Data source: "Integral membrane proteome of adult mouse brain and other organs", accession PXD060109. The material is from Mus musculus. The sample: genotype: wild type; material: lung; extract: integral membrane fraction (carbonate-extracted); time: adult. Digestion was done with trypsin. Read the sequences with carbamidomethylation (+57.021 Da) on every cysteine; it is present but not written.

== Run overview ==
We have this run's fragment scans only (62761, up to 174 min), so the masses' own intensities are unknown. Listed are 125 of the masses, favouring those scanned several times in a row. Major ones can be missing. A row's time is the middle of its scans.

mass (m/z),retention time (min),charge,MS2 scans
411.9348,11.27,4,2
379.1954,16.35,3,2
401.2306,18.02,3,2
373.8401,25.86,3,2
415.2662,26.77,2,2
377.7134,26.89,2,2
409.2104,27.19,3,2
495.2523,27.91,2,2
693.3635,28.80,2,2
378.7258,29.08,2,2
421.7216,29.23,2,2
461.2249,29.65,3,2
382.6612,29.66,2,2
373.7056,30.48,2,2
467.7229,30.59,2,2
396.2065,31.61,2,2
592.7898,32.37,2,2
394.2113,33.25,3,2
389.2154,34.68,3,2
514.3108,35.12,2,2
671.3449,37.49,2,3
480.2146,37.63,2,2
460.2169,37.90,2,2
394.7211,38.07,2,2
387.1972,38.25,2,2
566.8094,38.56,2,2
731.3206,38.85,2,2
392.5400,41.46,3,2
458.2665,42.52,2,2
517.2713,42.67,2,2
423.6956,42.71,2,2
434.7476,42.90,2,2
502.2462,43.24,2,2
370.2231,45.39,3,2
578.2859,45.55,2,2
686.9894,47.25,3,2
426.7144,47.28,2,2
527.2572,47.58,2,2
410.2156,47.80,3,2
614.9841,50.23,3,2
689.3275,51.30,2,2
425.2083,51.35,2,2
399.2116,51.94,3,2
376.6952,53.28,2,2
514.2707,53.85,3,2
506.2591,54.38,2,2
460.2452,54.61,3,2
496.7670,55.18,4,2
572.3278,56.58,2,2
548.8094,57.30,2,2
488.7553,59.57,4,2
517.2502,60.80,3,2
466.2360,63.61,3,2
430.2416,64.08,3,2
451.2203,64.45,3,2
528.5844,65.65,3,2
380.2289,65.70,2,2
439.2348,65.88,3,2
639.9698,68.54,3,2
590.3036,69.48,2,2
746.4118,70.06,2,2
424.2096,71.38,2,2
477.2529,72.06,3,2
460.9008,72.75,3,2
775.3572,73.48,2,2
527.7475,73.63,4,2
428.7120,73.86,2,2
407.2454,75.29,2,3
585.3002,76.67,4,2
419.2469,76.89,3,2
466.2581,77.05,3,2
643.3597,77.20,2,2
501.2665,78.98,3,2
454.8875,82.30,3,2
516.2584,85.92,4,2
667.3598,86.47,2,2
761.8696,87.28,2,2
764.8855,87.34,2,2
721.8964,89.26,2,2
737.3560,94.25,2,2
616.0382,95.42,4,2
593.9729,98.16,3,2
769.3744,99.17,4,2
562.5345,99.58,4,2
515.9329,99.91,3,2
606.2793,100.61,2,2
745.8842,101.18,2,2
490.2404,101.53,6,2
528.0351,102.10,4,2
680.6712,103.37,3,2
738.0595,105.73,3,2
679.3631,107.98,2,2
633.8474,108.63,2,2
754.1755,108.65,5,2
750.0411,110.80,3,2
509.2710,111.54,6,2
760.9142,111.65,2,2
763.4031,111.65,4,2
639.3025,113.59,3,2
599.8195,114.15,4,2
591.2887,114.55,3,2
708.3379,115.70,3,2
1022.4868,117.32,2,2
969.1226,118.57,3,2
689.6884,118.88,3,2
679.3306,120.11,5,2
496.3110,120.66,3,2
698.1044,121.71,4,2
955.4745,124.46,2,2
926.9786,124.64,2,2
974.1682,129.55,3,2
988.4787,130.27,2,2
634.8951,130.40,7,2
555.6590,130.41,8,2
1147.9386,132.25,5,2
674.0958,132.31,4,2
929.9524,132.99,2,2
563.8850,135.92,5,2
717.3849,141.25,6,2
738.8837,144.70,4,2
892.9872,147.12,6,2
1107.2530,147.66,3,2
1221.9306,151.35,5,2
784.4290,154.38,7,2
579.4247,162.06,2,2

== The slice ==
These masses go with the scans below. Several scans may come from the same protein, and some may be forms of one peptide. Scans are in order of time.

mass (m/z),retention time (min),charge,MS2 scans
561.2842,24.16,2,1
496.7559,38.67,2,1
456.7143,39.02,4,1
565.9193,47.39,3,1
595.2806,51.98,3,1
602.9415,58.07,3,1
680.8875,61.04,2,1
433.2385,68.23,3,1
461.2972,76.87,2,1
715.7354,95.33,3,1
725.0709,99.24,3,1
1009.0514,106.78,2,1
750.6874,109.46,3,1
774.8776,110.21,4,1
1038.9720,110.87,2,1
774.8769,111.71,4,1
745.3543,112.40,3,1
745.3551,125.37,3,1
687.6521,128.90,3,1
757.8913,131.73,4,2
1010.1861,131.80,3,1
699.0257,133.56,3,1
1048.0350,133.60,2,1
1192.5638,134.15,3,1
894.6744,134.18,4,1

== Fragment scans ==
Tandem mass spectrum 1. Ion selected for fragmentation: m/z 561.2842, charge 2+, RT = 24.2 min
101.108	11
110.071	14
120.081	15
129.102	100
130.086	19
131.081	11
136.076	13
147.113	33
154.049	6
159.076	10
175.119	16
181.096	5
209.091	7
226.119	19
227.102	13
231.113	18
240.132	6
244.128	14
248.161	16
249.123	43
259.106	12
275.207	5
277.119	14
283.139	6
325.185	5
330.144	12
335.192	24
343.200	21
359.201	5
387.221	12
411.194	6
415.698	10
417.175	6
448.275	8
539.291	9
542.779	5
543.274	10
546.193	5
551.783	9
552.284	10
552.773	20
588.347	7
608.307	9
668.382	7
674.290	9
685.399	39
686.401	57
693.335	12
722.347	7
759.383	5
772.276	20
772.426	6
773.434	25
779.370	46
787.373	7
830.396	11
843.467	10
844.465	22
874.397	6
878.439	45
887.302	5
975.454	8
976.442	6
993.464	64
Best hit: KDVGNCISTK (prob. 99%)
Source protein: Protein 4.2 (Epb42, P49222)
Labelled peaks:
m/z 147.113: y1
m/z 248.161: y2
m/z 335.192: y3
m/z 448.275: y4
m/z 608.307: y5
m/z 722.347: y6
m/z 779.370: y7
m/z 878.439: y8
m/z 993.464: y9
m/z 244.128: b2
m/z 343.200: b3
m/z 674.290: b6
m/z 787.373: b7
m/z 975.454: b9
m/z 129.102: y1-H2O
m/z 130.086: y1-NH3
m/z 976.442: y9-NH3
m/z 226.119: b2-H2O
m/z 227.102: b2-NH3
m/z 325.185: b3-H2O
m/z 249.123: b5-NH3++
m/z 101.108: a1
m/z 759.383: a7
m/z 552.773: precursor-NH3++
Likely co-fragmented peptide: EFASPGQQKK (2+), giving y2 275.207, b2 277.119, y5 588.347, y6 685.399, y7 772.426, y8 843.467

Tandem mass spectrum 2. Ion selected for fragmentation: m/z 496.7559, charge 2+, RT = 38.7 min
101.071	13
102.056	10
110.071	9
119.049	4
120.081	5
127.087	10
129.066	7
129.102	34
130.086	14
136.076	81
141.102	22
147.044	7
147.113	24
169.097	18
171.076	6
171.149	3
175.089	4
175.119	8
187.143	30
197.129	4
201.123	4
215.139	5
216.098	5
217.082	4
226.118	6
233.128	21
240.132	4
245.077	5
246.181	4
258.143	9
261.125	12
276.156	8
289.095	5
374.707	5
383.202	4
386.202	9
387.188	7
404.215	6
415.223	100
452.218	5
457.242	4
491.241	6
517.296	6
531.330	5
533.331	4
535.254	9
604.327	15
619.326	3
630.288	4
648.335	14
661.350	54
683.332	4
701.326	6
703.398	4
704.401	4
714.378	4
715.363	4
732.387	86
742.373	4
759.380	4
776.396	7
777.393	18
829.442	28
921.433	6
Best hit: YPAGSLQEK (prob. 99%)
Source protein: Protein 4.2 (Epb42, P49222)
Labelled peaks:
m/z 147.113: y1
m/z 276.156: y2
m/z 404.215: y3
m/z 517.296: y4
m/z 604.327: y5
m/z 661.350: y6
m/z 732.387: y7
m/z 829.442: y8
m/z 415.223: y8++
m/z 261.125: b2
m/z 129.102: y1-H2O
m/z 130.086: y1-NH3
m/z 258.143: y2-H2O
m/z 386.202: y3-H2O
m/z 387.188: y3-NH3
m/z 714.378: y7-H2O
m/z 715.363: y7-NH3
m/z 233.128: a2
m/z 141.102: internal PA-CO
m/z 169.097: internal PA
m/z 201.123: internal SL
m/z 226.118: internal PAG
m/z 101.071: imm Q
m/z 102.056: imm E
m/z 136.076: imm Y
Likely co-fragmented peptide: AGSELCEVK (2+), giving b2 129.066, b3 216.098, y2 246.181, y4 535.254, y5 648.335, y8 921.433

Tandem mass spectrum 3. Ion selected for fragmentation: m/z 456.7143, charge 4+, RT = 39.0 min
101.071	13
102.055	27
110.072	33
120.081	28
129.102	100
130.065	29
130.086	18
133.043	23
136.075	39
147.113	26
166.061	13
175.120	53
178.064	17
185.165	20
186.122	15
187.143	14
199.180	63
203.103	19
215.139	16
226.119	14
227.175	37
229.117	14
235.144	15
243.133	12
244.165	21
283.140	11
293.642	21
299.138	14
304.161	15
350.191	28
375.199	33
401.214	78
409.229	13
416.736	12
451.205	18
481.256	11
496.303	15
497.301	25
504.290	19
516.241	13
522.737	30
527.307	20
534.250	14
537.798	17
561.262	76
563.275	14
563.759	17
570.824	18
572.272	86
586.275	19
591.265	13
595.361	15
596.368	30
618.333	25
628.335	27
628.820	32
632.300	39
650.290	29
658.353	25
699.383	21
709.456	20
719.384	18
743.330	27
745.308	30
Best hit: CCEDGKLELTNSNRK (prob. 90%)
Source protein: Protein 4.2 (Epb42, P49222)
Labelled peaks:
m/z 147.113: y1
m/z 504.290: y4
m/z 618.333: y5
m/z 719.384: y6
m/z 416.736: y7++
m/z 481.256: y8++
m/z 537.798: y9++
m/z 129.102: y1-H2O
m/z 130.086: y1-NH3
m/z 133.043: a1
m/z 102.055: imm E

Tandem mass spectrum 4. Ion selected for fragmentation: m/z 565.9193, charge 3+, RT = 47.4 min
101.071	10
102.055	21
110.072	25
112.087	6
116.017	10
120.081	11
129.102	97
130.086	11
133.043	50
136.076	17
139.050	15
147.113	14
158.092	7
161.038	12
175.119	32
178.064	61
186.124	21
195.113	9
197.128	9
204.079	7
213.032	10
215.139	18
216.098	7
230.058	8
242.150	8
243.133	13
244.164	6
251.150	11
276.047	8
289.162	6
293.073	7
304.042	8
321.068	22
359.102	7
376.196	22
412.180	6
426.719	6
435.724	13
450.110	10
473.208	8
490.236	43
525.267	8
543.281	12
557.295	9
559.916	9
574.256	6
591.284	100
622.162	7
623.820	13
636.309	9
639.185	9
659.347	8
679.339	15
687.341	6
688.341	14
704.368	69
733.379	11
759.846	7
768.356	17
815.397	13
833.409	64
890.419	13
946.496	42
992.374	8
Relative to scan 3, this peptide measures about 128.09 Da lighter. Moved by the same mass: scan 3's y4 to 376.196 (y3 here), y5 to 490.236 (y4 here), y6 to 591.284 (y5 here).
Best hit: CCEDGKLELTNSNR (prob. 99%)
Source protein: Protein 4.2 (Epb42, P49222)
Labelled peaks:
m/z 175.119: y1
m/z 289.162: y2
m/z 376.196: y3
m/z 490.236: y4
m/z 591.284: y5
m/z 704.368: y6
m/z 833.409: y7
m/z 946.496: y8
m/z 623.820: y11++
m/z 688.341: y12++
m/z 768.356: y13++
m/z 321.068: b2
m/z 450.110: b3
m/z 622.162: b5
m/z 992.374: b8
m/z 158.092: y1-NH3
m/z 473.208: y4-NH3
m/z 574.256: y5-NH3
m/z 687.341: y6-NH3
m/z 815.397: y7-H2O
m/z 679.339: y12-H2O++
m/z 759.846: y13-NH3++
m/z 133.043: a1
m/z 293.073: a2
m/z 559.916: precursor-H2O+++
m/z 186.124: internal GK
m/z 197.128: internal LT-H2O
m/z 215.139: internal LT
m/z 216.098: internal TN
m/z 243.133: internal LE
m/z 102.055: imm E
m/z 112.087: imm R-NH3

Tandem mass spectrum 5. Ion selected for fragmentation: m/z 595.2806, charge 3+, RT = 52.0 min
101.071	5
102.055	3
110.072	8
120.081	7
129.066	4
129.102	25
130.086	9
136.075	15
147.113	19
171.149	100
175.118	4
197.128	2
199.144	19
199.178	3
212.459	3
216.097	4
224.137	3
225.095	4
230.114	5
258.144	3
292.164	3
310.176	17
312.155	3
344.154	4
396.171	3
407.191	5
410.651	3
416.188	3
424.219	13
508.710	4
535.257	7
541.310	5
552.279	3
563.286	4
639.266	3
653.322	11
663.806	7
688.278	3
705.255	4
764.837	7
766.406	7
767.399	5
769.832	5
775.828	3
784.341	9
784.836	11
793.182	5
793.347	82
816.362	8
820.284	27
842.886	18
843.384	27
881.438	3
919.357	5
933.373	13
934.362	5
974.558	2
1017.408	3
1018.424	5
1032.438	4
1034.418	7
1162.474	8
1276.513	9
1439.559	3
Best hit: VVGSDRCEDITQNYK (prob. 99%)
Source protein: Protein 4.2 (Epb42, P49222)
Labelled peaks:
m/z 147.113: y1
m/z 310.176: y2
m/z 424.219: y3
m/z 552.279: y4
m/z 653.322: y5
m/z 766.406: y6
m/z 881.438: y7
m/z 663.806: y10++
m/z 764.837: y12++
m/z 793.347: y13++
m/z 842.886: y14++
m/z 199.144: b2
m/z 1018.424: b9
m/z 129.102: y1-H2O
m/z 130.086: y1-NH3
m/z 292.164: y2-H2O
m/z 407.191: y3-NH3
m/z 784.341: y13-H2O++
m/z 784.836: y13-NH3++
m/z 171.149: a2
m/z 230.114: internal TQ
m/z 344.154: internal TQN
m/z 416.188: internal GSDR
m/z 101.071: imm Q
m/z 102.055: imm E
m/z 136.075: imm Y
m/z 843.384: y14++ 13C

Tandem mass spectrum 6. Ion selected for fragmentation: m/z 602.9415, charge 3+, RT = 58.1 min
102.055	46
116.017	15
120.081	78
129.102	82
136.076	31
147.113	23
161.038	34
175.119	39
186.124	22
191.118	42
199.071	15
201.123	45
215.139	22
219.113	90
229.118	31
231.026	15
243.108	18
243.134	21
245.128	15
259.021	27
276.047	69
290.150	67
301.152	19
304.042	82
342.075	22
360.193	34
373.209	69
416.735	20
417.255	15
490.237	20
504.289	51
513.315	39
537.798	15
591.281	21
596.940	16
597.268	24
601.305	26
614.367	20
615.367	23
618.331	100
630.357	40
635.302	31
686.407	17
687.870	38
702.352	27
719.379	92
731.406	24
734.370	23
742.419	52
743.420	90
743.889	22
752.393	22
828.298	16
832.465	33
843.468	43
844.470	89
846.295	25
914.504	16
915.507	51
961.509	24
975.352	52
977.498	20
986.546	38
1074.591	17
Best hit: no confident match

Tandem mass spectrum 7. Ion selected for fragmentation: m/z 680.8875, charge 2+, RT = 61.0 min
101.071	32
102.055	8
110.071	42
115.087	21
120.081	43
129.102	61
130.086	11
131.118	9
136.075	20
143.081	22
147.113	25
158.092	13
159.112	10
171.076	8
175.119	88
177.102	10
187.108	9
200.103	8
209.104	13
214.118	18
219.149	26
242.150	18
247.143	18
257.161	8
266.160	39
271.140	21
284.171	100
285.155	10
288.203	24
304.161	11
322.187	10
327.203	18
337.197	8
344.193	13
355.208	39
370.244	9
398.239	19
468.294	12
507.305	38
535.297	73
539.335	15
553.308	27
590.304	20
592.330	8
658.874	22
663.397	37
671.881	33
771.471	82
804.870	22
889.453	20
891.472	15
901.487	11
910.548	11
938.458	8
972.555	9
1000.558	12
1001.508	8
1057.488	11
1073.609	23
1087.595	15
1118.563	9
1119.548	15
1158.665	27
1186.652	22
Best hit: AAQYRPLTVSVR (prob. 99%)
Source protein: Protein 4.2 (Epb42, P49222)
Labelled peaks:
m/z 175.119: y1
m/z 771.471: y7
m/z 143.081: b2
m/z 271.140: b3
m/z 590.304: b5
m/z 901.487: b8
m/z 1000.558: b9
m/z 1087.595: b10
m/z 1186.652: b11
m/z 158.092: y1-NH3
m/z 257.161: y2-NH3
m/z 344.193: y3-NH3
m/z 910.548: y8-NH3
m/z 1073.609: y9-NH3
m/z 535.297: b10-H2O++
m/z 115.087: a2
m/z 1158.665: a11
m/z 671.881: precursor-H2O++
m/z 468.294: internal RPLT
m/z 101.071: imm Q
m/z 136.075: imm Y

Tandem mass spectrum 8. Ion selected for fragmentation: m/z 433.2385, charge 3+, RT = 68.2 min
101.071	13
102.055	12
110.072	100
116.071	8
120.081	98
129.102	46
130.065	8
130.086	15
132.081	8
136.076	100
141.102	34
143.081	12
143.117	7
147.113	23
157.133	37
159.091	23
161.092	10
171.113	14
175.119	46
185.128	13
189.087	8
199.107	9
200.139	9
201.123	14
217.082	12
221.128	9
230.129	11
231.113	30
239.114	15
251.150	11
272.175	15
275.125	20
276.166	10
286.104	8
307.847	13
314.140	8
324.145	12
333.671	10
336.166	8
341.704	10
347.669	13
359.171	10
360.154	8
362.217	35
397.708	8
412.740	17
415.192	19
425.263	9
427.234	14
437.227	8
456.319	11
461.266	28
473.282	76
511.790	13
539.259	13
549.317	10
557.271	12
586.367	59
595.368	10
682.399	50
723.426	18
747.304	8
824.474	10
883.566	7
Best hit: QFTPTHLGLQR (prob. 99%)
Source protein: Protein 4.2 (Epb42, P49222)
Labelled peaks:
m/z 175.119: y1
m/z 473.282: y4
m/z 586.367: y5
m/z 723.426: y6
m/z 362.217: y6++
m/z 824.474: y7
m/z 412.740: y7++
m/z 461.266: y8++
m/z 307.847: y8+++
m/z 511.790: y9++
m/z 359.171: b3-H2O
m/z 360.154: b3-NH3
m/z 557.271: b5-H2O
m/z 347.669: b6-H2O++
m/z 101.071: a1
m/z 427.234: precursor-H2O+++
m/z 143.117: internal LG-CO
m/z 171.113: internal LG
m/z 199.107: internal TP
m/z 239.114: internal TH
m/z 251.150: internal HL
m/z 336.166: internal PTH
m/z 110.072: imm H
m/z 120.081: imm F

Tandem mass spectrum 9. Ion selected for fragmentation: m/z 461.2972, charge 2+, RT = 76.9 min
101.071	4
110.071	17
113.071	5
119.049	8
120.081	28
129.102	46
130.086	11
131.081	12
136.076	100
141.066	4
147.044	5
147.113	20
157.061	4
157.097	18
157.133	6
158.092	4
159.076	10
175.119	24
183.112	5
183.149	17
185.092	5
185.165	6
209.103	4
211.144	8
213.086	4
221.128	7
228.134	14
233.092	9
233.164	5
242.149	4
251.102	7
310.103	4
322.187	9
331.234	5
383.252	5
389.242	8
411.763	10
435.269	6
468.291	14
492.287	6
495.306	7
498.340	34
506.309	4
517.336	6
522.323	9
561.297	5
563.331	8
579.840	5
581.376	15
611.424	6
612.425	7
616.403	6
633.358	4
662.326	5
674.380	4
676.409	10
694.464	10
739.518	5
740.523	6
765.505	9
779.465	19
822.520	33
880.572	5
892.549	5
Best hit: VGALLHALK (prob. 99%)
Source protein: Protein 4.2 (Epb42, P49222)
Labelled peaks:
m/z 147.113: y1
m/z 331.234: y3
m/z 468.291: y4
m/z 581.376: y5
m/z 694.464: y6
m/z 383.252: y7++
m/z 822.520: y8
m/z 411.763: y8++
m/z 157.097: b2
m/z 228.134: b3
m/z 130.086: y1-NH3
m/z 129.102: a2
m/z 242.149: internal GAL
m/z 322.187: internal LHA
m/z 435.269: internal ALLH
m/z 110.071: imm H

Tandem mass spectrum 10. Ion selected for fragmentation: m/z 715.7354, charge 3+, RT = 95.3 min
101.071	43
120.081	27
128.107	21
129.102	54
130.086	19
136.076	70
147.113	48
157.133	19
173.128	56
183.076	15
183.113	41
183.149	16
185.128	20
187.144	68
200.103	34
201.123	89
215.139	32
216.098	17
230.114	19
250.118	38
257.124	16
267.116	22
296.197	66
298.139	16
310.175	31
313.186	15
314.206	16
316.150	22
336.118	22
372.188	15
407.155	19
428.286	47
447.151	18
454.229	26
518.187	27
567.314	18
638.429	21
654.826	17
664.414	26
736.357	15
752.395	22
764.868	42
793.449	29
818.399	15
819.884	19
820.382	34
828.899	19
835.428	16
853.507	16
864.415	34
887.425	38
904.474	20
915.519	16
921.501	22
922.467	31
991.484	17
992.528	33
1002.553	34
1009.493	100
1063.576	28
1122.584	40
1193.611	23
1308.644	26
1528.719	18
Best hit: KSVLPISQTQAAQEGALLYK (prob. 99%)
Source protein: Protein 4.2 (Epb42, P49222)
Labelled peaks:
m/z 147.113: y1
m/z 310.175: y2
m/z 664.414: y6
m/z 793.449: y7
m/z 921.501: y8
m/z 992.528: y9
m/z 1063.576: y10
m/z 428.286: b4
m/z 638.429: b6
m/z 853.507: b8
m/z 129.102: y1-H2O
m/z 130.086: y1-NH3
m/z 904.474: y8-NH3
m/z 372.188: internal TQAA
m/z 101.071: imm Q
m/z 136.076: imm Y

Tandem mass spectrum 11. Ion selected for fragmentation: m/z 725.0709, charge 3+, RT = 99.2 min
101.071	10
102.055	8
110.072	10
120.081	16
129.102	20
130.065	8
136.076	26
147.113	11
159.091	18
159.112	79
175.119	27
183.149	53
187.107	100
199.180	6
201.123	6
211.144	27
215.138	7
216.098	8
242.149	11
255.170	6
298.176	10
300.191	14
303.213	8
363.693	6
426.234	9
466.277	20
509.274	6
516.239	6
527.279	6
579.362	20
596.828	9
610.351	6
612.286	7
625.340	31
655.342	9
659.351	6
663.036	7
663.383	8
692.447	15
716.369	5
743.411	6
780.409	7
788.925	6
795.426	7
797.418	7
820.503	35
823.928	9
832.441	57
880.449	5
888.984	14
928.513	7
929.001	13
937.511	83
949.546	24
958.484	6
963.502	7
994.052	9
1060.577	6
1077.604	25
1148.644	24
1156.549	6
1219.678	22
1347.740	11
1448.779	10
Best hit: SVLPISQTQAAQEGALLYKR (prob. 99%)
Source protein: Protein 4.2 (Epb42, P49222)
Labelled peaks:
m/z 175.119: y1
m/z 303.213: y2
m/z 466.277: y3
m/z 579.362: y4
m/z 692.447: y5
m/z 820.503: y7
m/z 949.546: y8
m/z 1077.604: y9
m/z 1148.644: y10
m/z 1219.678: y11
m/z 1347.740: y12
m/z 1448.779: y13
m/z 788.925: y14++
m/z 832.441: y15++
m/z 888.984: y16++
m/z 937.511: y17++
m/z 625.340: y17+++
m/z 994.052: y18++
m/z 663.036: y18+++
m/z 187.107: b2
m/z 300.191: b3
m/z 1060.577: y9-NH3
m/z 780.409: y14-NH3++
m/z 823.928: y15-NH3++
m/z 928.513: y17-H2O++
m/z 929.001: y17-NH3++
m/z 159.112: a2
m/z 183.149: internal LP-CO
m/z 201.123: internal IS
m/z 211.144: internal LP
m/z 216.098: internal SQ
m/z 242.149: internal GAL
m/z 298.176: internal PIS
m/z 426.234: internal PISQ
m/z 527.279: internal PISQT
m/z 655.342: internal PISQTQ
m/z 101.071: imm Q
m/z 102.055: imm E
m/z 136.076: imm Y

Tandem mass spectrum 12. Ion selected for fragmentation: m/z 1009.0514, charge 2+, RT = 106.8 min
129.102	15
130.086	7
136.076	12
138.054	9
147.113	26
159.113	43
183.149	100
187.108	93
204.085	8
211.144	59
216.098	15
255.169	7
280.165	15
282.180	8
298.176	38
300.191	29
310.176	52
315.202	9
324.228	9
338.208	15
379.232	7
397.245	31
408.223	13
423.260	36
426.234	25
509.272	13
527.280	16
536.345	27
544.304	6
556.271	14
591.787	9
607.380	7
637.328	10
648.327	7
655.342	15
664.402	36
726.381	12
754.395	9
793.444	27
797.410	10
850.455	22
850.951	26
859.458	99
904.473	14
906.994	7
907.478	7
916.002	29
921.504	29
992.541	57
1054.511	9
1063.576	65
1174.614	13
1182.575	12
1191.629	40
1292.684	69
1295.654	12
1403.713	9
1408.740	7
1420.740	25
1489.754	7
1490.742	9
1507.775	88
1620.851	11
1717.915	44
Compared with scan 10, the neutral mass is about 128.10 Da lighter. Recurring here: that scan's y1, y2, y6, y7, y8, y9 and y10. Shifted by that mass: that scan's b4 to 300.191 (b3 here).
Best hit: SVLPISQTQAAQEGALLYK (prob. 99%)
Source protein: Protein 4.2 (Epb42, P49222)
Labelled peaks:
m/z 147.113: y1
m/z 310.176: y2
m/z 423.260: y3
m/z 536.345: y4
m/z 607.380: y5
m/z 664.402: y6
m/z 793.444: y7
m/z 921.504: y8
m/z 992.541: y9
m/z 1063.576: y10
m/z 1191.629: y11
m/z 1292.684: y12
m/z 1420.740: y13
m/z 1507.775: y14
m/z 754.395: y14++
m/z 1620.851: y15
m/z 1717.915: y16
m/z 859.458: y16++
m/z 916.002: y17++
m/z 187.108: b2
m/z 300.191: b3
m/z 397.245: b4
m/z 129.102: y1-H2O
m/z 130.086: y1-NH3
m/z 904.473: y8-NH3
m/z 1174.614: y11-NH3
m/z 1403.713: y13-NH3
m/z 1489.754: y14-H2O
m/z 1490.742: y14-NH3
m/z 850.455: y16-H2O++
m/z 850.951: y16-NH3++
m/z 906.994: y17-H2O++
m/z 282.180: b3-H2O
m/z 379.232: b4-H2O
m/z 159.113: a2
m/z 183.149: internal LP-CO
m/z 211.144: internal LP
m/z 216.098: internal SQ
m/z 280.165: internal PIS-H2O
m/z 298.176: internal PIS
m/z 324.228: internal LPI
m/z 426.234: internal PISQ
m/z 527.280: internal PISQT
m/z 655.342: internal PISQTQ
m/z 136.076: imm Y

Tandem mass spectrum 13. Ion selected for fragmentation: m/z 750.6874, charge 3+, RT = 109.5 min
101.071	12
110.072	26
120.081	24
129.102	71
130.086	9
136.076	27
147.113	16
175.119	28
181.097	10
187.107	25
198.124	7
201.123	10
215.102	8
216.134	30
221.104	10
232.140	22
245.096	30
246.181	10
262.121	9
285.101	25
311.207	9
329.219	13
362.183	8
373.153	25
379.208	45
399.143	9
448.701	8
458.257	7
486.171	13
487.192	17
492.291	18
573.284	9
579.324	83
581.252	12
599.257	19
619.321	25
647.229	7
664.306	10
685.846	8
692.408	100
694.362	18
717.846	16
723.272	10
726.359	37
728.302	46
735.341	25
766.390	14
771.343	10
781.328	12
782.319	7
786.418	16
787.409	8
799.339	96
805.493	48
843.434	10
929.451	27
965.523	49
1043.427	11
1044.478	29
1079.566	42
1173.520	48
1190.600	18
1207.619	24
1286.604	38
Best hit: M[Oxidation]HNSLEAPM[Oxidation]QNCIISIFGR (prob. 99%)
Source protein: Protein 4.2 (Epb42, P49222)
Labelled peaks:
m/z 175.119: y1
m/z 232.140: y2
m/z 379.208: y3
m/z 492.291: y4
m/z 579.324: y5
m/z 692.408: y6
m/z 805.493: y7
m/z 965.523: y8
m/z 1079.566: y9
m/z 1207.619: y10
m/z 726.359: y12++
m/z 285.101: b2
m/z 399.143: b3
m/z 486.171: b4
m/z 599.257: b5
m/z 728.302: b6
m/z 799.339: b7
m/z 448.701: b8++
m/z 1043.427: b9
m/z 362.183: y3-NH3
m/z 1190.600: y10-NH3
m/z 694.362: y12-CH4SO++
m/z 717.846: y12-NH3++
m/z 221.104: b2-CH4SO
m/z 581.252: b5-H2O
m/z 664.306: b6-CH4SO
m/z 735.341: b7-CH4SO
m/z 781.328: b7-H2O
m/z 782.319: b7-NH3
m/z 771.343: a7
m/z 201.123: internal SL
m/z 245.096: internal PM[Oxidation]
m/z 373.153: internal PM[Oxidation]Q
m/z 647.229: internal PM[Oxidation]QNC
m/z 101.071: imm Q
m/z 110.072: imm H
m/z 120.081: imm F
Likely co-fragmented peptide: SKIEDYFPEFAR (2+), giving b2 216.134, b3 329.219, b4 458.257, b5 573.284, y5 619.321, y6 766.390, y7 929.451, y8 1044.478, y9 1173.520, y10 1286.604

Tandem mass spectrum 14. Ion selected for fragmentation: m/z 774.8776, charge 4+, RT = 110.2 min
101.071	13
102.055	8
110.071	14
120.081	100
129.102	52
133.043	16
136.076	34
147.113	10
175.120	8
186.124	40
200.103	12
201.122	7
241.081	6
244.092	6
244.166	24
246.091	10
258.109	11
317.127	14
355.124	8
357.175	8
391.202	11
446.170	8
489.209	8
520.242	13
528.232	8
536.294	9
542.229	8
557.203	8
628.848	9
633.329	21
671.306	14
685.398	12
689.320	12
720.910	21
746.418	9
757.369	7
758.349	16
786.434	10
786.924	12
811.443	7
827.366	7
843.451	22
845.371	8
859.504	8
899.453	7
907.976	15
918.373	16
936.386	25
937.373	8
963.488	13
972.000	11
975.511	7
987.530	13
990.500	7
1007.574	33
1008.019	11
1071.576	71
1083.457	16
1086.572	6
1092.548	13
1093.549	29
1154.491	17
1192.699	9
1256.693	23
Best hit: YSHTSLSCFAQENMAIGKPDLIIEM[Oxidation]PK (prob. 99%)
Source protein: Protein 4.2 (Epb42, P49222)
Labelled peaks:
m/z 147.113: y1
m/z 244.166: y2
m/z 391.202: y3
m/z 520.242: y4
m/z 633.329: y5
m/z 746.418: y6
m/z 859.504: y7
m/z 1071.576: y9
m/z 536.294: y9++
m/z 1256.693: y11
m/z 628.848: y11++
m/z 685.398: y12++
m/z 720.910: y13++
m/z 786.434: y14++
m/z 843.451: y15++
m/z 907.976: y16++
m/z 972.000: y17++
m/z 489.209: b4
m/z 689.320: b6
m/z 936.386: b8
m/z 1083.457: b9
m/z 542.229: b9++
m/z 1154.491: b10
m/z 129.102: y1-H2O
m/z 1007.574: y9-CH4SO
m/z 1192.699: y11-CH4SO
m/z 899.453: y16-NH3++
m/z 963.488: y17-NH3++
m/z 671.306: b6-H2O
m/z 758.349: b7-H2O
m/z 918.373: b8-H2O
m/z 186.124: internal GK
m/z 200.103: internal AQ
m/z 201.122: internal SL
m/z 244.092: internal EN
m/z 246.091: internal NM
m/z 258.109: internal QE
m/z 317.127: internal NMA
m/z 446.170: internal ENMA
m/z 101.071: imm Q
m/z 102.055: imm E
m/z 110.071: imm H
m/z 120.081: imm F
m/z 133.043: imm C(cam)
m/z 136.076: imm Y

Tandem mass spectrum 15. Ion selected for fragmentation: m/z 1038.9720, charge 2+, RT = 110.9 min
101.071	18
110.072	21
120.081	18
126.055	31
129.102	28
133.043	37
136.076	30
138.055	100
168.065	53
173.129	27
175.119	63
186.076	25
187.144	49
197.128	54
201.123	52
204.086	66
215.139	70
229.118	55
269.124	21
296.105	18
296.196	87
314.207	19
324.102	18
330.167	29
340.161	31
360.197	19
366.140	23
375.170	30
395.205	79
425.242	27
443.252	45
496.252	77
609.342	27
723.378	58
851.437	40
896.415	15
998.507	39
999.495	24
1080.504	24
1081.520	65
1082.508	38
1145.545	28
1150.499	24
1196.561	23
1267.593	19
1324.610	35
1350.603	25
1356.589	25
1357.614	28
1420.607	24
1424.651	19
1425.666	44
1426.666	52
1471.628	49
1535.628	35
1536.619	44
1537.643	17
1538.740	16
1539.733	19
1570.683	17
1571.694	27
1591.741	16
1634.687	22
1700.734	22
Best hit: LTVEVDCDM[Oxidation]FQNLTGYR (prob. 99%)
Source protein: Protein 4.2 (Epb42, P49222)
Labelled peaks:
m/z 175.119: y1
m/z 395.205: y3
m/z 496.252: y4
m/z 609.342: y5
m/z 723.378: y6
m/z 851.437: y7
m/z 998.507: y8
m/z 1145.545: y9
m/z 1420.607: y11
m/z 1535.628: y12
m/z 1634.687: y13
m/z 215.139: b2
m/z 314.207: b3
m/z 443.252: b4
m/z 1471.628: y12-CH4SO
m/z 197.128: b2-H2O
m/z 296.196: b3-H2O
m/z 425.242: b4-H2O
m/z 187.144: a2
m/z 330.167: internal TVE
m/z 101.071: imm Q
m/z 120.081: imm F
m/z 133.043: imm C(cam)
m/z 136.076: imm Y
m/z 1536.619: y12 13C

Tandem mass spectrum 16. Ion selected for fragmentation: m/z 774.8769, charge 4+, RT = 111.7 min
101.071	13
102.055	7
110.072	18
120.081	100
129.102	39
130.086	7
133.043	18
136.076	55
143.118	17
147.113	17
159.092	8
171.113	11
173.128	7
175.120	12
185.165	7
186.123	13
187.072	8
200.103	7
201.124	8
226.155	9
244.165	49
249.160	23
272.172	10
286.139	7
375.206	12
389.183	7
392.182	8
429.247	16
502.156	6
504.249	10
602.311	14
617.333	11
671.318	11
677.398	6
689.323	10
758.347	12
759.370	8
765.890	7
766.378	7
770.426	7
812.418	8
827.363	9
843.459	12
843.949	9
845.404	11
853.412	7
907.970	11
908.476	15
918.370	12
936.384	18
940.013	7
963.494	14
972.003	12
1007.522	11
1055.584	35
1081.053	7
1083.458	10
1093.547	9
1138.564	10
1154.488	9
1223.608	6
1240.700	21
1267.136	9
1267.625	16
Same precursor as scan 14. A modification may sit on another residue here, which would move the fragments between the two sites. The peaks in common include scan 14's b8, b9, b10, y1, y2, y15++, y16++ and y17++.
Best hit: YSHTSLSCFAQENM[Oxidation]AIGKPDLIIEMPK (prob. 99%)
Source protein: Protein 4.2 (Epb42, P49222)
Labelled peaks:
m/z 147.113: y1
m/z 244.165: y2
m/z 375.206: y3
m/z 504.249: y4
m/z 617.333: y5
m/z 1055.584: y9
m/z 1240.700: y11
m/z 677.398: y12++
m/z 843.459: y15++
m/z 907.970: y16++
m/z 972.003: y17++
m/z 1007.522: y18++
m/z 1081.053: y19++
m/z 689.323: b6
m/z 936.384: b8
m/z 1083.458: b9
m/z 1154.488: b10
m/z 129.102: y1-H2O
m/z 130.086: y1-NH3
m/z 226.155: y2-H2O
m/z 963.494: y17-NH3++
m/z 671.318: b6-H2O
m/z 758.347: b7-H2O
m/z 918.370: b8-H2O
m/z 143.118: internal IG-CO
m/z 171.113: internal IG
m/z 173.128: internal SL-CO
m/z 186.123: internal GK
m/z 200.103: internal AQ
m/z 201.124: internal SL
m/z 389.183: internal M[Oxidation]AIG
m/z 101.071: imm Q
m/z 102.055: imm E
m/z 110.072: imm H
m/z 120.081: imm F
m/z 133.043: imm C(cam)
m/z 136.076: imm Y
m/z 908.476: y16++ 13C

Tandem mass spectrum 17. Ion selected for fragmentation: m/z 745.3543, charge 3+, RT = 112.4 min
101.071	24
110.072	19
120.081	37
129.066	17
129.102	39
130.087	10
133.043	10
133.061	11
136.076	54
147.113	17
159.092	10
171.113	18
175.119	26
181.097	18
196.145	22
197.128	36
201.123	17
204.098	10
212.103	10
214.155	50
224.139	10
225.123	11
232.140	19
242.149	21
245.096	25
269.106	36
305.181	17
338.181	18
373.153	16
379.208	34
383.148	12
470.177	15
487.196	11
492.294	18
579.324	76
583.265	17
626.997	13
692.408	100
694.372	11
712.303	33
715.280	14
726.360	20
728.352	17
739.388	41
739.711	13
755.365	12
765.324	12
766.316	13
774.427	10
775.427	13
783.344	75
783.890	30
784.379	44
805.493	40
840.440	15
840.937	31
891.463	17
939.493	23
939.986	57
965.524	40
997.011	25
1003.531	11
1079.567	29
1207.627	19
Compared with scan 13, this peptide measures about 16.00 Da lighter. Recurring here: scan 13's y4, y5, y6, y7, y8, y9, y10 and y12++. Moved by the same mass: scan 13's b2 to 269.106, b3 to 383.148, b4 to 470.177, b5 to 583.265, b6 to 712.303.
Best hit: MHNSLEAPM[Oxidation]QNCIISIFGR (prob. 99%)
Source protein: Protein 4.2 (Epb42, P49222)
Labelled peaks:
m/z 175.119: y1
m/z 232.140: y2
m/z 379.208: y3
m/z 492.294: y4
m/z 579.324: y5
m/z 692.408: y6
m/z 805.493: y7
m/z 965.524: y8
m/z 1079.567: y9
m/z 1207.627: y10
m/z 726.360: y12++
m/z 269.106: b2
m/z 383.148: b3
m/z 470.177: b4
m/z 583.265: b5
m/z 712.303: b6
m/z 783.344: b7
m/z 715.280: b12++
m/z 766.316: b7-NH3
m/z 201.123: internal SL
m/z 245.096: internal PM[Oxidation]
m/z 373.153: internal PM[Oxidation]Q
m/z 487.196: internal PM[Oxidation]QN
m/z 101.071: imm Q
m/z 110.072: imm H
m/z 120.081: imm F
m/z 133.043: imm C(cam)

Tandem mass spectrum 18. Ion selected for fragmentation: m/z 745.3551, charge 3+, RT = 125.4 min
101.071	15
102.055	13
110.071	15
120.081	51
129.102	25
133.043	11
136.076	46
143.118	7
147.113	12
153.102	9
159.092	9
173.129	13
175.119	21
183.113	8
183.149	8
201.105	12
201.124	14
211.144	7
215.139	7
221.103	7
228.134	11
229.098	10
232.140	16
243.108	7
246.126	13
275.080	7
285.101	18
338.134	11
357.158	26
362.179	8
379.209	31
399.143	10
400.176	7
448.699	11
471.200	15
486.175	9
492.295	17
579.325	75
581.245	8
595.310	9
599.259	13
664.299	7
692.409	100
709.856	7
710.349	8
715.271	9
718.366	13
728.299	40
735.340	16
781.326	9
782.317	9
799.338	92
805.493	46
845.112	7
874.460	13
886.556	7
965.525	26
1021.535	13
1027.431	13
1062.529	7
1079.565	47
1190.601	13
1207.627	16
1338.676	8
The same precursor as scan 17, but 13 min later. A modification may sit on another residue here, which would move the fragments between the two sites. The peaks in common include scan 17's y3, y4, y5, y6, y7, y8, y9 and y10.
Best hit: M[Oxidation]HNSLEAPMQNCIISIFGR (prob. 99%)
Source protein: Protein 4.2 (Epb42, P49222)
Labelled peaks:
m/z 175.119: y1
m/z 232.140: y2
m/z 379.209: y3
m/z 492.295: y4
m/z 579.325: y5
m/z 692.409: y6
m/z 805.493: y7
m/z 965.525: y8
m/z 1079.565: y9
m/z 1207.627: y10
m/z 1338.676: y11
m/z 718.366: y12++
m/z 285.101: b2
m/z 399.143: b3
m/z 486.175: b4
m/z 599.259: b5
m/z 728.299: b6
m/z 799.338: b7
m/z 400.176: b7++
m/z 448.699: b8++
m/z 1027.431: b9
m/z 362.179: y3-NH3
m/z 1062.529: y9-NH3
m/z 1190.601: y10-NH3
m/z 595.310: y10-H2O++
m/z 709.856: y12-NH3++
m/z 221.103: b2-CH4SO
m/z 581.245: b5-H2O
m/z 735.340: b7-CH4SO
m/z 781.326: b7-H2O
m/z 782.317: b7-NH3
m/z 173.129: internal SL-CO
m/z 183.113: internal SL-H2O
m/z 201.124: internal SL
m/z 243.108: internal QN
m/z 275.080: internal NC
m/z 357.158: internal PMQ
m/z 471.200: internal PMQN
m/z 101.071: imm Q
m/z 102.055: imm E
m/z 110.071: imm H
m/z 120.081: imm F
m/z 133.043: imm C(cam)

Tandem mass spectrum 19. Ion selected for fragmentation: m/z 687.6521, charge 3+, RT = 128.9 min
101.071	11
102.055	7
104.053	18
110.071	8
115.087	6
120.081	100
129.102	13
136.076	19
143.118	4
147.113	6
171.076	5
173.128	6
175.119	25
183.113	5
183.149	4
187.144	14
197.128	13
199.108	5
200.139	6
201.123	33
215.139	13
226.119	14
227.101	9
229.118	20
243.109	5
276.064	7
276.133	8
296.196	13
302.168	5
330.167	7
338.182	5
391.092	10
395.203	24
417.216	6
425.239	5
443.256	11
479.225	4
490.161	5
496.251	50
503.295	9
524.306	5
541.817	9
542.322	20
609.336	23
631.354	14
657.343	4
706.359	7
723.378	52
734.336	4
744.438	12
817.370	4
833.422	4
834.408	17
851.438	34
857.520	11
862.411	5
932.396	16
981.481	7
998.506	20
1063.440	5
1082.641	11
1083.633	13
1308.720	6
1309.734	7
Relative to scan 15, this peptide measures about 15.99 Da lighter. The peaks in common include scan 15's b2, y1, y3, y4, y5, y6, y7 and y8.
Best hit: LTVEVDCDMFQNLTGYR (prob. 99%)
Source protein: Protein 4.2 (Epb42, P49222)
Labelled peaks:
m/z 175.119: y1
m/z 338.182: y2
m/z 395.203: y3
m/z 496.251: y4
m/z 609.336: y5
m/z 723.378: y6
m/z 851.438: y7
m/z 998.506: y8
m/z 215.139: b2
m/z 542.322: b5
m/z 657.343: b6
m/z 817.370: b7
m/z 932.396: b8
m/z 1063.440: b9
m/z 479.225: y4-NH3
m/z 706.359: y6-NH3
m/z 833.422: y7-H2O
m/z 834.408: y7-NH3
m/z 417.216: y7-H2O++
m/z 981.481: y8-NH3
m/z 197.128: b2-H2O
m/z 296.196: b3-H2O
m/z 425.239: b4-H2O
m/z 524.306: b5-H2O
m/z 187.144: a2
m/z 173.128: internal TV-CO
m/z 183.113: internal TV-H2O
m/z 201.123: internal TV
m/z 229.118: internal VE
m/z 243.109: internal QN
m/z 276.064: internal DC
m/z 276.133: internal FQ
m/z 330.167: internal TVE
m/z 391.092: internal DCD
m/z 490.161: internal VDCD
m/z 101.071: imm Q
m/z 102.055: imm E
m/z 104.053: imm M
m/z 120.081: imm F
m/z 136.076: imm Y

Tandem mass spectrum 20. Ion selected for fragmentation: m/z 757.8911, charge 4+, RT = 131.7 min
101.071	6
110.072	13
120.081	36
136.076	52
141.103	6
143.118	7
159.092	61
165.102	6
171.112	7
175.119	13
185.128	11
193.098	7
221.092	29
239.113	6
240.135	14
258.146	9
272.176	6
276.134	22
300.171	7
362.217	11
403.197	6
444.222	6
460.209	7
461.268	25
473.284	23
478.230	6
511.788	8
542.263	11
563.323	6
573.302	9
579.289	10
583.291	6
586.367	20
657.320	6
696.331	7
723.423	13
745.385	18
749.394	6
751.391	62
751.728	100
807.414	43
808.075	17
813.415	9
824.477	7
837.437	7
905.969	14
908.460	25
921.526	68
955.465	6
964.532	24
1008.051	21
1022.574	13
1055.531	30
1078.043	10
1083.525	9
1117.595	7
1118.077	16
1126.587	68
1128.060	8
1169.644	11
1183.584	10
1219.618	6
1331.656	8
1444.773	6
Compared with scan 8, the neutral mass is about 1730.84 Da heavier. Recurring here: scan 8's y1, y4, y5, y6, y6++, y7, y8++ and y9++.
Best hit: YGLGSLWPGSSLHTQFQFTPTHLGLQR (prob. 99%)
Source protein: Protein 4.2 (Epb42, P49222)
Labelled peaks:
m/z 175.119: y1
m/z 473.284: y4
m/z 586.367: y5
m/z 723.423: y6
m/z 362.217: y6++
m/z 824.477: y7
m/z 921.526: y8
m/z 461.268: y8++
m/z 1022.574: y9
m/z 511.788: y9++
m/z 1169.644: y10
m/z 1444.773: y12
m/z 837.437: y14++
m/z 905.969: y15++
m/z 1078.043: y19++
m/z 1126.587: y20++
m/z 751.391: y20+++
m/z 1219.618: y21++
m/z 813.415: y21+++
m/z 221.092: b2
m/z 478.230: b5
m/z 1118.077: y20-NH3++
m/z 573.302: b6-H2O
m/z 193.098: a2
m/z 143.118: internal GL-CO
m/z 171.112: internal GL
m/z 239.113: internal HT
m/z 240.135: internal LGS-H2O
m/z 258.146: internal LGS
m/z 272.176: internal LW-CO
m/z 276.134: internal QF
m/z 300.171: internal LW
m/z 444.222: internal GSLW
m/z 579.289: internal PGSSLH
m/z 101.071: imm Q
m/z 110.072: imm H
m/z 120.081: imm F
m/z 136.076: imm Y
m/z 159.092: imm W
m/z 751.728: y20+++ 13C

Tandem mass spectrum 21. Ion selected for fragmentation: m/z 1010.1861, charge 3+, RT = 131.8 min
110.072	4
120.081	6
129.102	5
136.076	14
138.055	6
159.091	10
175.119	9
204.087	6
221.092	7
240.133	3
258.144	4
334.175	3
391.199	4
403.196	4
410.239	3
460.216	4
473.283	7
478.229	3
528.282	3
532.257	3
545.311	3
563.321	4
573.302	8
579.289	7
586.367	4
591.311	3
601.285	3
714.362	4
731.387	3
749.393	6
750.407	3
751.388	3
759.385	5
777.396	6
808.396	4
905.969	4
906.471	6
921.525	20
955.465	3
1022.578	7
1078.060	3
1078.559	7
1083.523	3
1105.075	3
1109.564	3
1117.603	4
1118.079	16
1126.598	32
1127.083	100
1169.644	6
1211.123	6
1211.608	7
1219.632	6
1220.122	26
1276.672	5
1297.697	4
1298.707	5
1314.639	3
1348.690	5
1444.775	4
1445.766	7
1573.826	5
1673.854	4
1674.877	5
The same neutral mass as scan 20, at another charge and at about the same time. Recurring here: that scan's y8, y9, y10, y12, y15++, y19++, y20++ and y21++.
Best hit: YGLGSLWPGSSLHTQFQFTPTHLGLQR (prob. 99%)
Source protein: Protein 4.2 (Epb42, P49222)
Labelled peaks:
m/z 175.119: y1
m/z 473.283: y4
m/z 586.367: y5
m/z 921.525: y8
m/z 1022.578: y9
m/z 1169.644: y10
m/z 1297.697: y11
m/z 1444.775: y12
m/z 1673.854: y14
m/z 905.969: y15++
m/z 1078.060: y19++
m/z 1126.598: y20++
m/z 1219.632: y21++
m/z 221.092: b2
m/z 334.175: b3
m/z 391.199: b4
m/z 478.229: b5
m/z 591.311: b6
m/z 777.396: b7
m/z 714.362: y12-NH3++
m/z 1118.079: y20-NH3++
m/z 1211.123: y21-NH3++
m/z 460.216: b5-H2O
m/z 573.302: b6-H2O
m/z 759.385: b7-H2O
m/z 563.321: a6
m/z 749.393: a7
m/z 240.133: internal LGS-H2O
m/z 258.144: internal LGS
m/z 579.289: internal PGSSLH
m/z 110.072: imm H
m/z 120.081: imm F
m/z 136.076: imm Y
m/z 159.091: imm W
m/z 906.471: y15++ 13C
m/z 1078.559: y19++ 13C
m/z 1298.707: y11 13C

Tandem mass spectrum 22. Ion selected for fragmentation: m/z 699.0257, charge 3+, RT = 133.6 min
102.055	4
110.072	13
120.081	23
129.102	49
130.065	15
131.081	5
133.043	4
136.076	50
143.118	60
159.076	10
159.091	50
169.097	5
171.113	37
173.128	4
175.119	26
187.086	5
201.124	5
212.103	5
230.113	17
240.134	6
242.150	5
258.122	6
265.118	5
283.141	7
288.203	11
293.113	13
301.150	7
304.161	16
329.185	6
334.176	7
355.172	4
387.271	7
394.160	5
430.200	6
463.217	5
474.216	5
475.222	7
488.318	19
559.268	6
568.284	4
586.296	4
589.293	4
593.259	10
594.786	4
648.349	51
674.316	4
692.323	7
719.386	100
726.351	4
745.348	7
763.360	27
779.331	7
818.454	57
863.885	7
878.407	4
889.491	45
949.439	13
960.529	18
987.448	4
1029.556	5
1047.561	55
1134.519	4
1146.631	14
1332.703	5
Best hit: AVYETQAWVSAAVACTVLR (prob. 99%)
Source protein: Protein 4.2 (Epb42, P49222)
Labelled peaks:
m/z 175.119: y1
m/z 288.203: y2
m/z 387.271: y3
m/z 488.318: y4
m/z 648.349: y5
m/z 719.386: y6
m/z 818.454: y7
m/z 889.491: y8
m/z 960.529: y9
m/z 1047.561: y10
m/z 1146.631: y11
m/z 1332.703: y12
m/z 171.113: b2
m/z 334.176: b3
m/z 463.217: b4
m/z 692.323: b6
m/z 763.360: b7
m/z 949.439: b8
m/z 1029.556: y10-H2O
m/z 674.316: b6-H2O
m/z 745.348: b7-H2O
m/z 143.118: a2
m/z 131.081: internal SA-CO
m/z 159.076: internal SA
m/z 173.128: internal TV-CO
m/z 201.124: internal TV
m/z 212.103: internal TQ-H2O
m/z 230.113: internal TQ
m/z 242.150: internal AAV
m/z 258.122: internal AW
m/z 265.118: internal YE-CO
m/z 283.141: internal TQA-H2O
m/z 293.113: internal YE
m/z 301.150: internal TQA
m/z 394.160: internal YET
m/z 102.055: imm E
m/z 133.043: imm C(cam)
m/z 136.076: imm Y
m/z 159.091: imm W

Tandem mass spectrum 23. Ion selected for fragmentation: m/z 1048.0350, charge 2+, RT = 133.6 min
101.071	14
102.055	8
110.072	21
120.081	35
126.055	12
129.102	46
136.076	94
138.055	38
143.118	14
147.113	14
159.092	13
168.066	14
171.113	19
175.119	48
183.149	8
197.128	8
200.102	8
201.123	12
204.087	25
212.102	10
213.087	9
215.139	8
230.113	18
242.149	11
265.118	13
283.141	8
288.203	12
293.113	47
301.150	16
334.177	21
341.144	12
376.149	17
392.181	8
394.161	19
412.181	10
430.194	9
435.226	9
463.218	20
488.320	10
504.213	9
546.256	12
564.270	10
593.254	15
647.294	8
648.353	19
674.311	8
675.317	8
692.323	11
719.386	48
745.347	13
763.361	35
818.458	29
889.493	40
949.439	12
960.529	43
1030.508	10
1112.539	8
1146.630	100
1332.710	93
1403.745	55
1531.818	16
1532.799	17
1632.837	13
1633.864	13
Same neutral mass as scan 22, in a different charge state and at about the same time. Shared peaks include scan 22's y4, y5, y6, y7, y8, y9, y11 and y12.
Best hit: AVYETQAWVSAAVACTVLR (prob. 99%)
Source protein: Protein 4.2 (Epb42, P49222)
Labelled peaks:
m/z 175.119: y1
m/z 288.203: y2
m/z 488.320: y4
m/z 648.353: y5
m/z 719.386: y6
m/z 818.458: y7
m/z 889.493: y8
m/z 960.529: y9
m/z 1146.630: y11
m/z 1332.710: y12
m/z 1403.745: y13
m/z 1531.818: y14
m/z 1632.837: y15
m/z 171.113: b2
m/z 334.177: b3
m/z 463.218: b4
m/z 564.270: b5
m/z 692.323: b6
m/z 763.361: b7
m/z 949.439: b8
m/z 546.256: b5-H2O
m/z 674.311: b6-H2O
m/z 745.347: b7-H2O
m/z 1030.508: b9-H2O
m/z 143.118: a2
m/z 435.226: a4
m/z 200.102: internal QA
m/z 201.123: internal TV
m/z 212.102: internal TQ-H2O
m/z 230.113: internal TQ
m/z 242.149: internal AAV
m/z 265.118: internal YE-CO
m/z 283.141: internal TQA-H2O
m/z 293.113: internal YE
m/z 301.150: internal TQA
m/z 376.149: internal YET-H2O
m/z 392.181: internal VYE
m/z 394.161: internal YET
m/z 430.194: internal ETQA
m/z 101.071: imm Q
m/z 102.055: imm E
m/z 136.076: imm Y
m/z 159.092: imm W

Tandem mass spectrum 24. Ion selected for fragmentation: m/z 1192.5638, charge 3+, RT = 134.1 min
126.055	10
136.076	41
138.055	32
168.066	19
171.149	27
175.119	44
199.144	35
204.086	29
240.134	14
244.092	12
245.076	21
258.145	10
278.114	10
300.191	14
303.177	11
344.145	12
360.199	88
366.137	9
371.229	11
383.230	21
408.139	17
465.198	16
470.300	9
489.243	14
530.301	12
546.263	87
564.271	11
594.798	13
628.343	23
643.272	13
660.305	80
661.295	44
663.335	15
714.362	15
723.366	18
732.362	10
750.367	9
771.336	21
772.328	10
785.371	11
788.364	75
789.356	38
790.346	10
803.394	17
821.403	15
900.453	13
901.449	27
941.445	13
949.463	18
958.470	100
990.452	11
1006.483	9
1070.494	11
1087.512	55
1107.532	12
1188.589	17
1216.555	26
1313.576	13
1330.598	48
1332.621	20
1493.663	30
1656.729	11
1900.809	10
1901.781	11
Best hit: VVTTFDSAQGTVGSLLVDEYYNEEGLQNGEGQR (prob. 99%)
Source protein: Protein 4.2 (Epb42, P49222)
Labelled peaks:
m/z 175.119: y1
m/z 303.177: y2
m/z 360.199: y3
m/z 489.243: y4
m/z 546.263: y5
m/z 660.305: y6
m/z 788.364: y7
m/z 901.449: y8
m/z 958.470: y9
m/z 1087.512: y10
m/z 1216.555: y11
m/z 1330.598: y12
m/z 1493.663: y13
m/z 1656.729: y14
m/z 1900.809: y16
m/z 199.144: b2
m/z 300.191: b3
m/z 663.335: b6
m/z 750.367: b7
m/z 821.403: b8
m/z 949.463: b9
m/z 1006.483: b10
m/z 1107.532: b11
m/z 771.336: y7-NH3
m/z 941.445: y9-NH3
m/z 1070.494: y10-NH3
m/z 1313.576: y12-NH3
m/z 383.230: b4-H2O
m/z 530.301: b5-H2O
m/z 732.362: b7-H2O
m/z 803.394: b8-H2O
m/z 1188.589: b12-H2O
m/z 171.149: a2
m/z 240.134: internal GTV-H2O
m/z 244.092: internal NE
m/z 245.076: internal DE
m/z 258.145: internal GTV
m/z 278.114: internal YN
m/z 344.145: internal VDE
m/z 371.229: internal GSLL
m/z 408.139: internal DEY
m/z 465.198: internal TTFD
m/z 136.076: imm Y

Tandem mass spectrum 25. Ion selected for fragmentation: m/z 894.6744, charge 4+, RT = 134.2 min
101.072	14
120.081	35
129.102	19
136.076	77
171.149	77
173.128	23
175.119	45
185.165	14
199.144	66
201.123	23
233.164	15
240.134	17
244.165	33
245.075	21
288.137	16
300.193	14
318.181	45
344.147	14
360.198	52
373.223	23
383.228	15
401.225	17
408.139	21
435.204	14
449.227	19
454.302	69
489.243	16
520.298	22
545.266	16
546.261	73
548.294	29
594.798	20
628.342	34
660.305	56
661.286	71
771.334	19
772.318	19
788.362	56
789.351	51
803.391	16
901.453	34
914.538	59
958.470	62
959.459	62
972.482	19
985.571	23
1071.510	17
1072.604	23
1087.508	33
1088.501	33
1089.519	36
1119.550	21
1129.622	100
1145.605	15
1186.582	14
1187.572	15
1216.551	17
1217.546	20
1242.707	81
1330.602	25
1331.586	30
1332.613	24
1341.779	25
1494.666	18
Same neutral mass as scan 24, at another charge and at about the same time. Shared peaks include that scan's y5, y6, y7, y8, y9, y10, y11 and y12.
Best hit: VVTTFDSAQGTVGSLLVDEYYNEEGLQNGEGQR (prob. 90%)
Source protein: Protein 4.2 (Epb42, P49222)
Labelled peaks:
m/z 175.119: y1
m/z 360.198: y3
m/z 489.243: y4
m/z 546.261: y5
m/z 660.305: y6
m/z 788.362: y7
m/z 901.453: y8
m/z 958.470: y9
m/z 1087.508: y10
m/z 1216.551: y11
m/z 1330.602: y12
m/z 199.144: b2
m/z 300.193: b3
m/z 771.334: y7-NH3
m/z 383.228: b4-H2O
m/z 803.391: b8-H2O
m/z 1089.519: b11-H2O
m/z 171.149: a2
m/z 344.147: internal VDE
m/z 408.139: internal DEY
m/z 101.072: imm Q
m/z 120.081: imm F
m/z 136.076: imm Y
m/z 1217.546: y11 13C
Likely co-fragmented peptide: LFGMVLGSAPYTVPLPK (2+), giving y2 244.165, b3 318.181, y4 454.302, y8 914.538, y9 985.571, y10 1072.604, y11 1129.622, y12 1242.707, y13 1341.779

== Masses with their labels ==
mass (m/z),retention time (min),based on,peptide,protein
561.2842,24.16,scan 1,KDVGNCISTK,Epb42
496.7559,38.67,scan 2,YPAGSLQEK,Epb42
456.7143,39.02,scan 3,CCEDGKLELTNSNRK,Epb42
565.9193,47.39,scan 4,CCEDGKLELTNSNR,Epb42
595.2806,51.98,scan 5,VVGSDRCEDITQNYK,Epb42
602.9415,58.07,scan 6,no label,-
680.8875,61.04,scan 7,AAQYRPLTVSVR,Epb42
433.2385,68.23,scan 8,QFTPTHLGLQR,Epb42
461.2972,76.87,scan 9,VGALLHALK,Epb42
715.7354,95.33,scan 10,KSVLPISQTQAAQEGALLYK,Epb42
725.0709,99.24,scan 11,SVLPISQTQAAQEGALLYKR,Epb42
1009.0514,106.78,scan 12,SVLPISQTQAAQEGALLYK,Epb42
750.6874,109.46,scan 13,M[Oxidation]HNSLEAPM[Oxidation]QNCIISIFGR,Epb42
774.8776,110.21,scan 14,YSHTSLSCFAQENMAIGKPDLIIEM[Oxidation]PK,Epb42
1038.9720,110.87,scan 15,LTVEVDCDM[Oxidation]FQNLTGYR,Epb42
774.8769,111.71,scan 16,YSHTSLSCFAQENM[Oxidation]AIGKPDLIIEMPK,Epb42
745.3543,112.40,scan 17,MHNSLEAPM[Oxidation]QNCIISIFGR,Epb42
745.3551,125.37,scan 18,M[Oxidation]HNSLEAPMQNCIISIFGR,Epb42
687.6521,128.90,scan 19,LTVEVDCDMFQNLTGYR,Epb42
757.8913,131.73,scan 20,YGLGSLWPGSSLHTQFQFTPTHLGLQR,Epb42
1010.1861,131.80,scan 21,YGLGSLWPGSSLHTQFQFTPTHLGLQR,Epb42
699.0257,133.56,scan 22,AVYETQAWVSAAVACTVLR,Epb42
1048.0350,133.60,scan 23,AVYETQAWVSAAVACTVLR,Epb42
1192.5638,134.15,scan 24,VVTTFDSAQGTVGSLLVDEYYNEEGLQNGEGQR,Epb42
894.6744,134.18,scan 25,VVTTFDSAQGTVGSLLVDEYYNEEGLQNGEGQR,Epb42

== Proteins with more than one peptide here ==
- Scans 1, 2, 3, 4, 5, 7, 8, 9, 10, 11, 12, 13, 14, 15, 16, 17, 18, 19, 20, 21, 22, 23, 24 and 25: 17 peptides of Protein 4.2 (Epb42, P49222). These scans cover residues 215-223, 225-245, 262-280, 288-320, 398-445, 570-596, 598-628 and 637-680 of its 691 residues.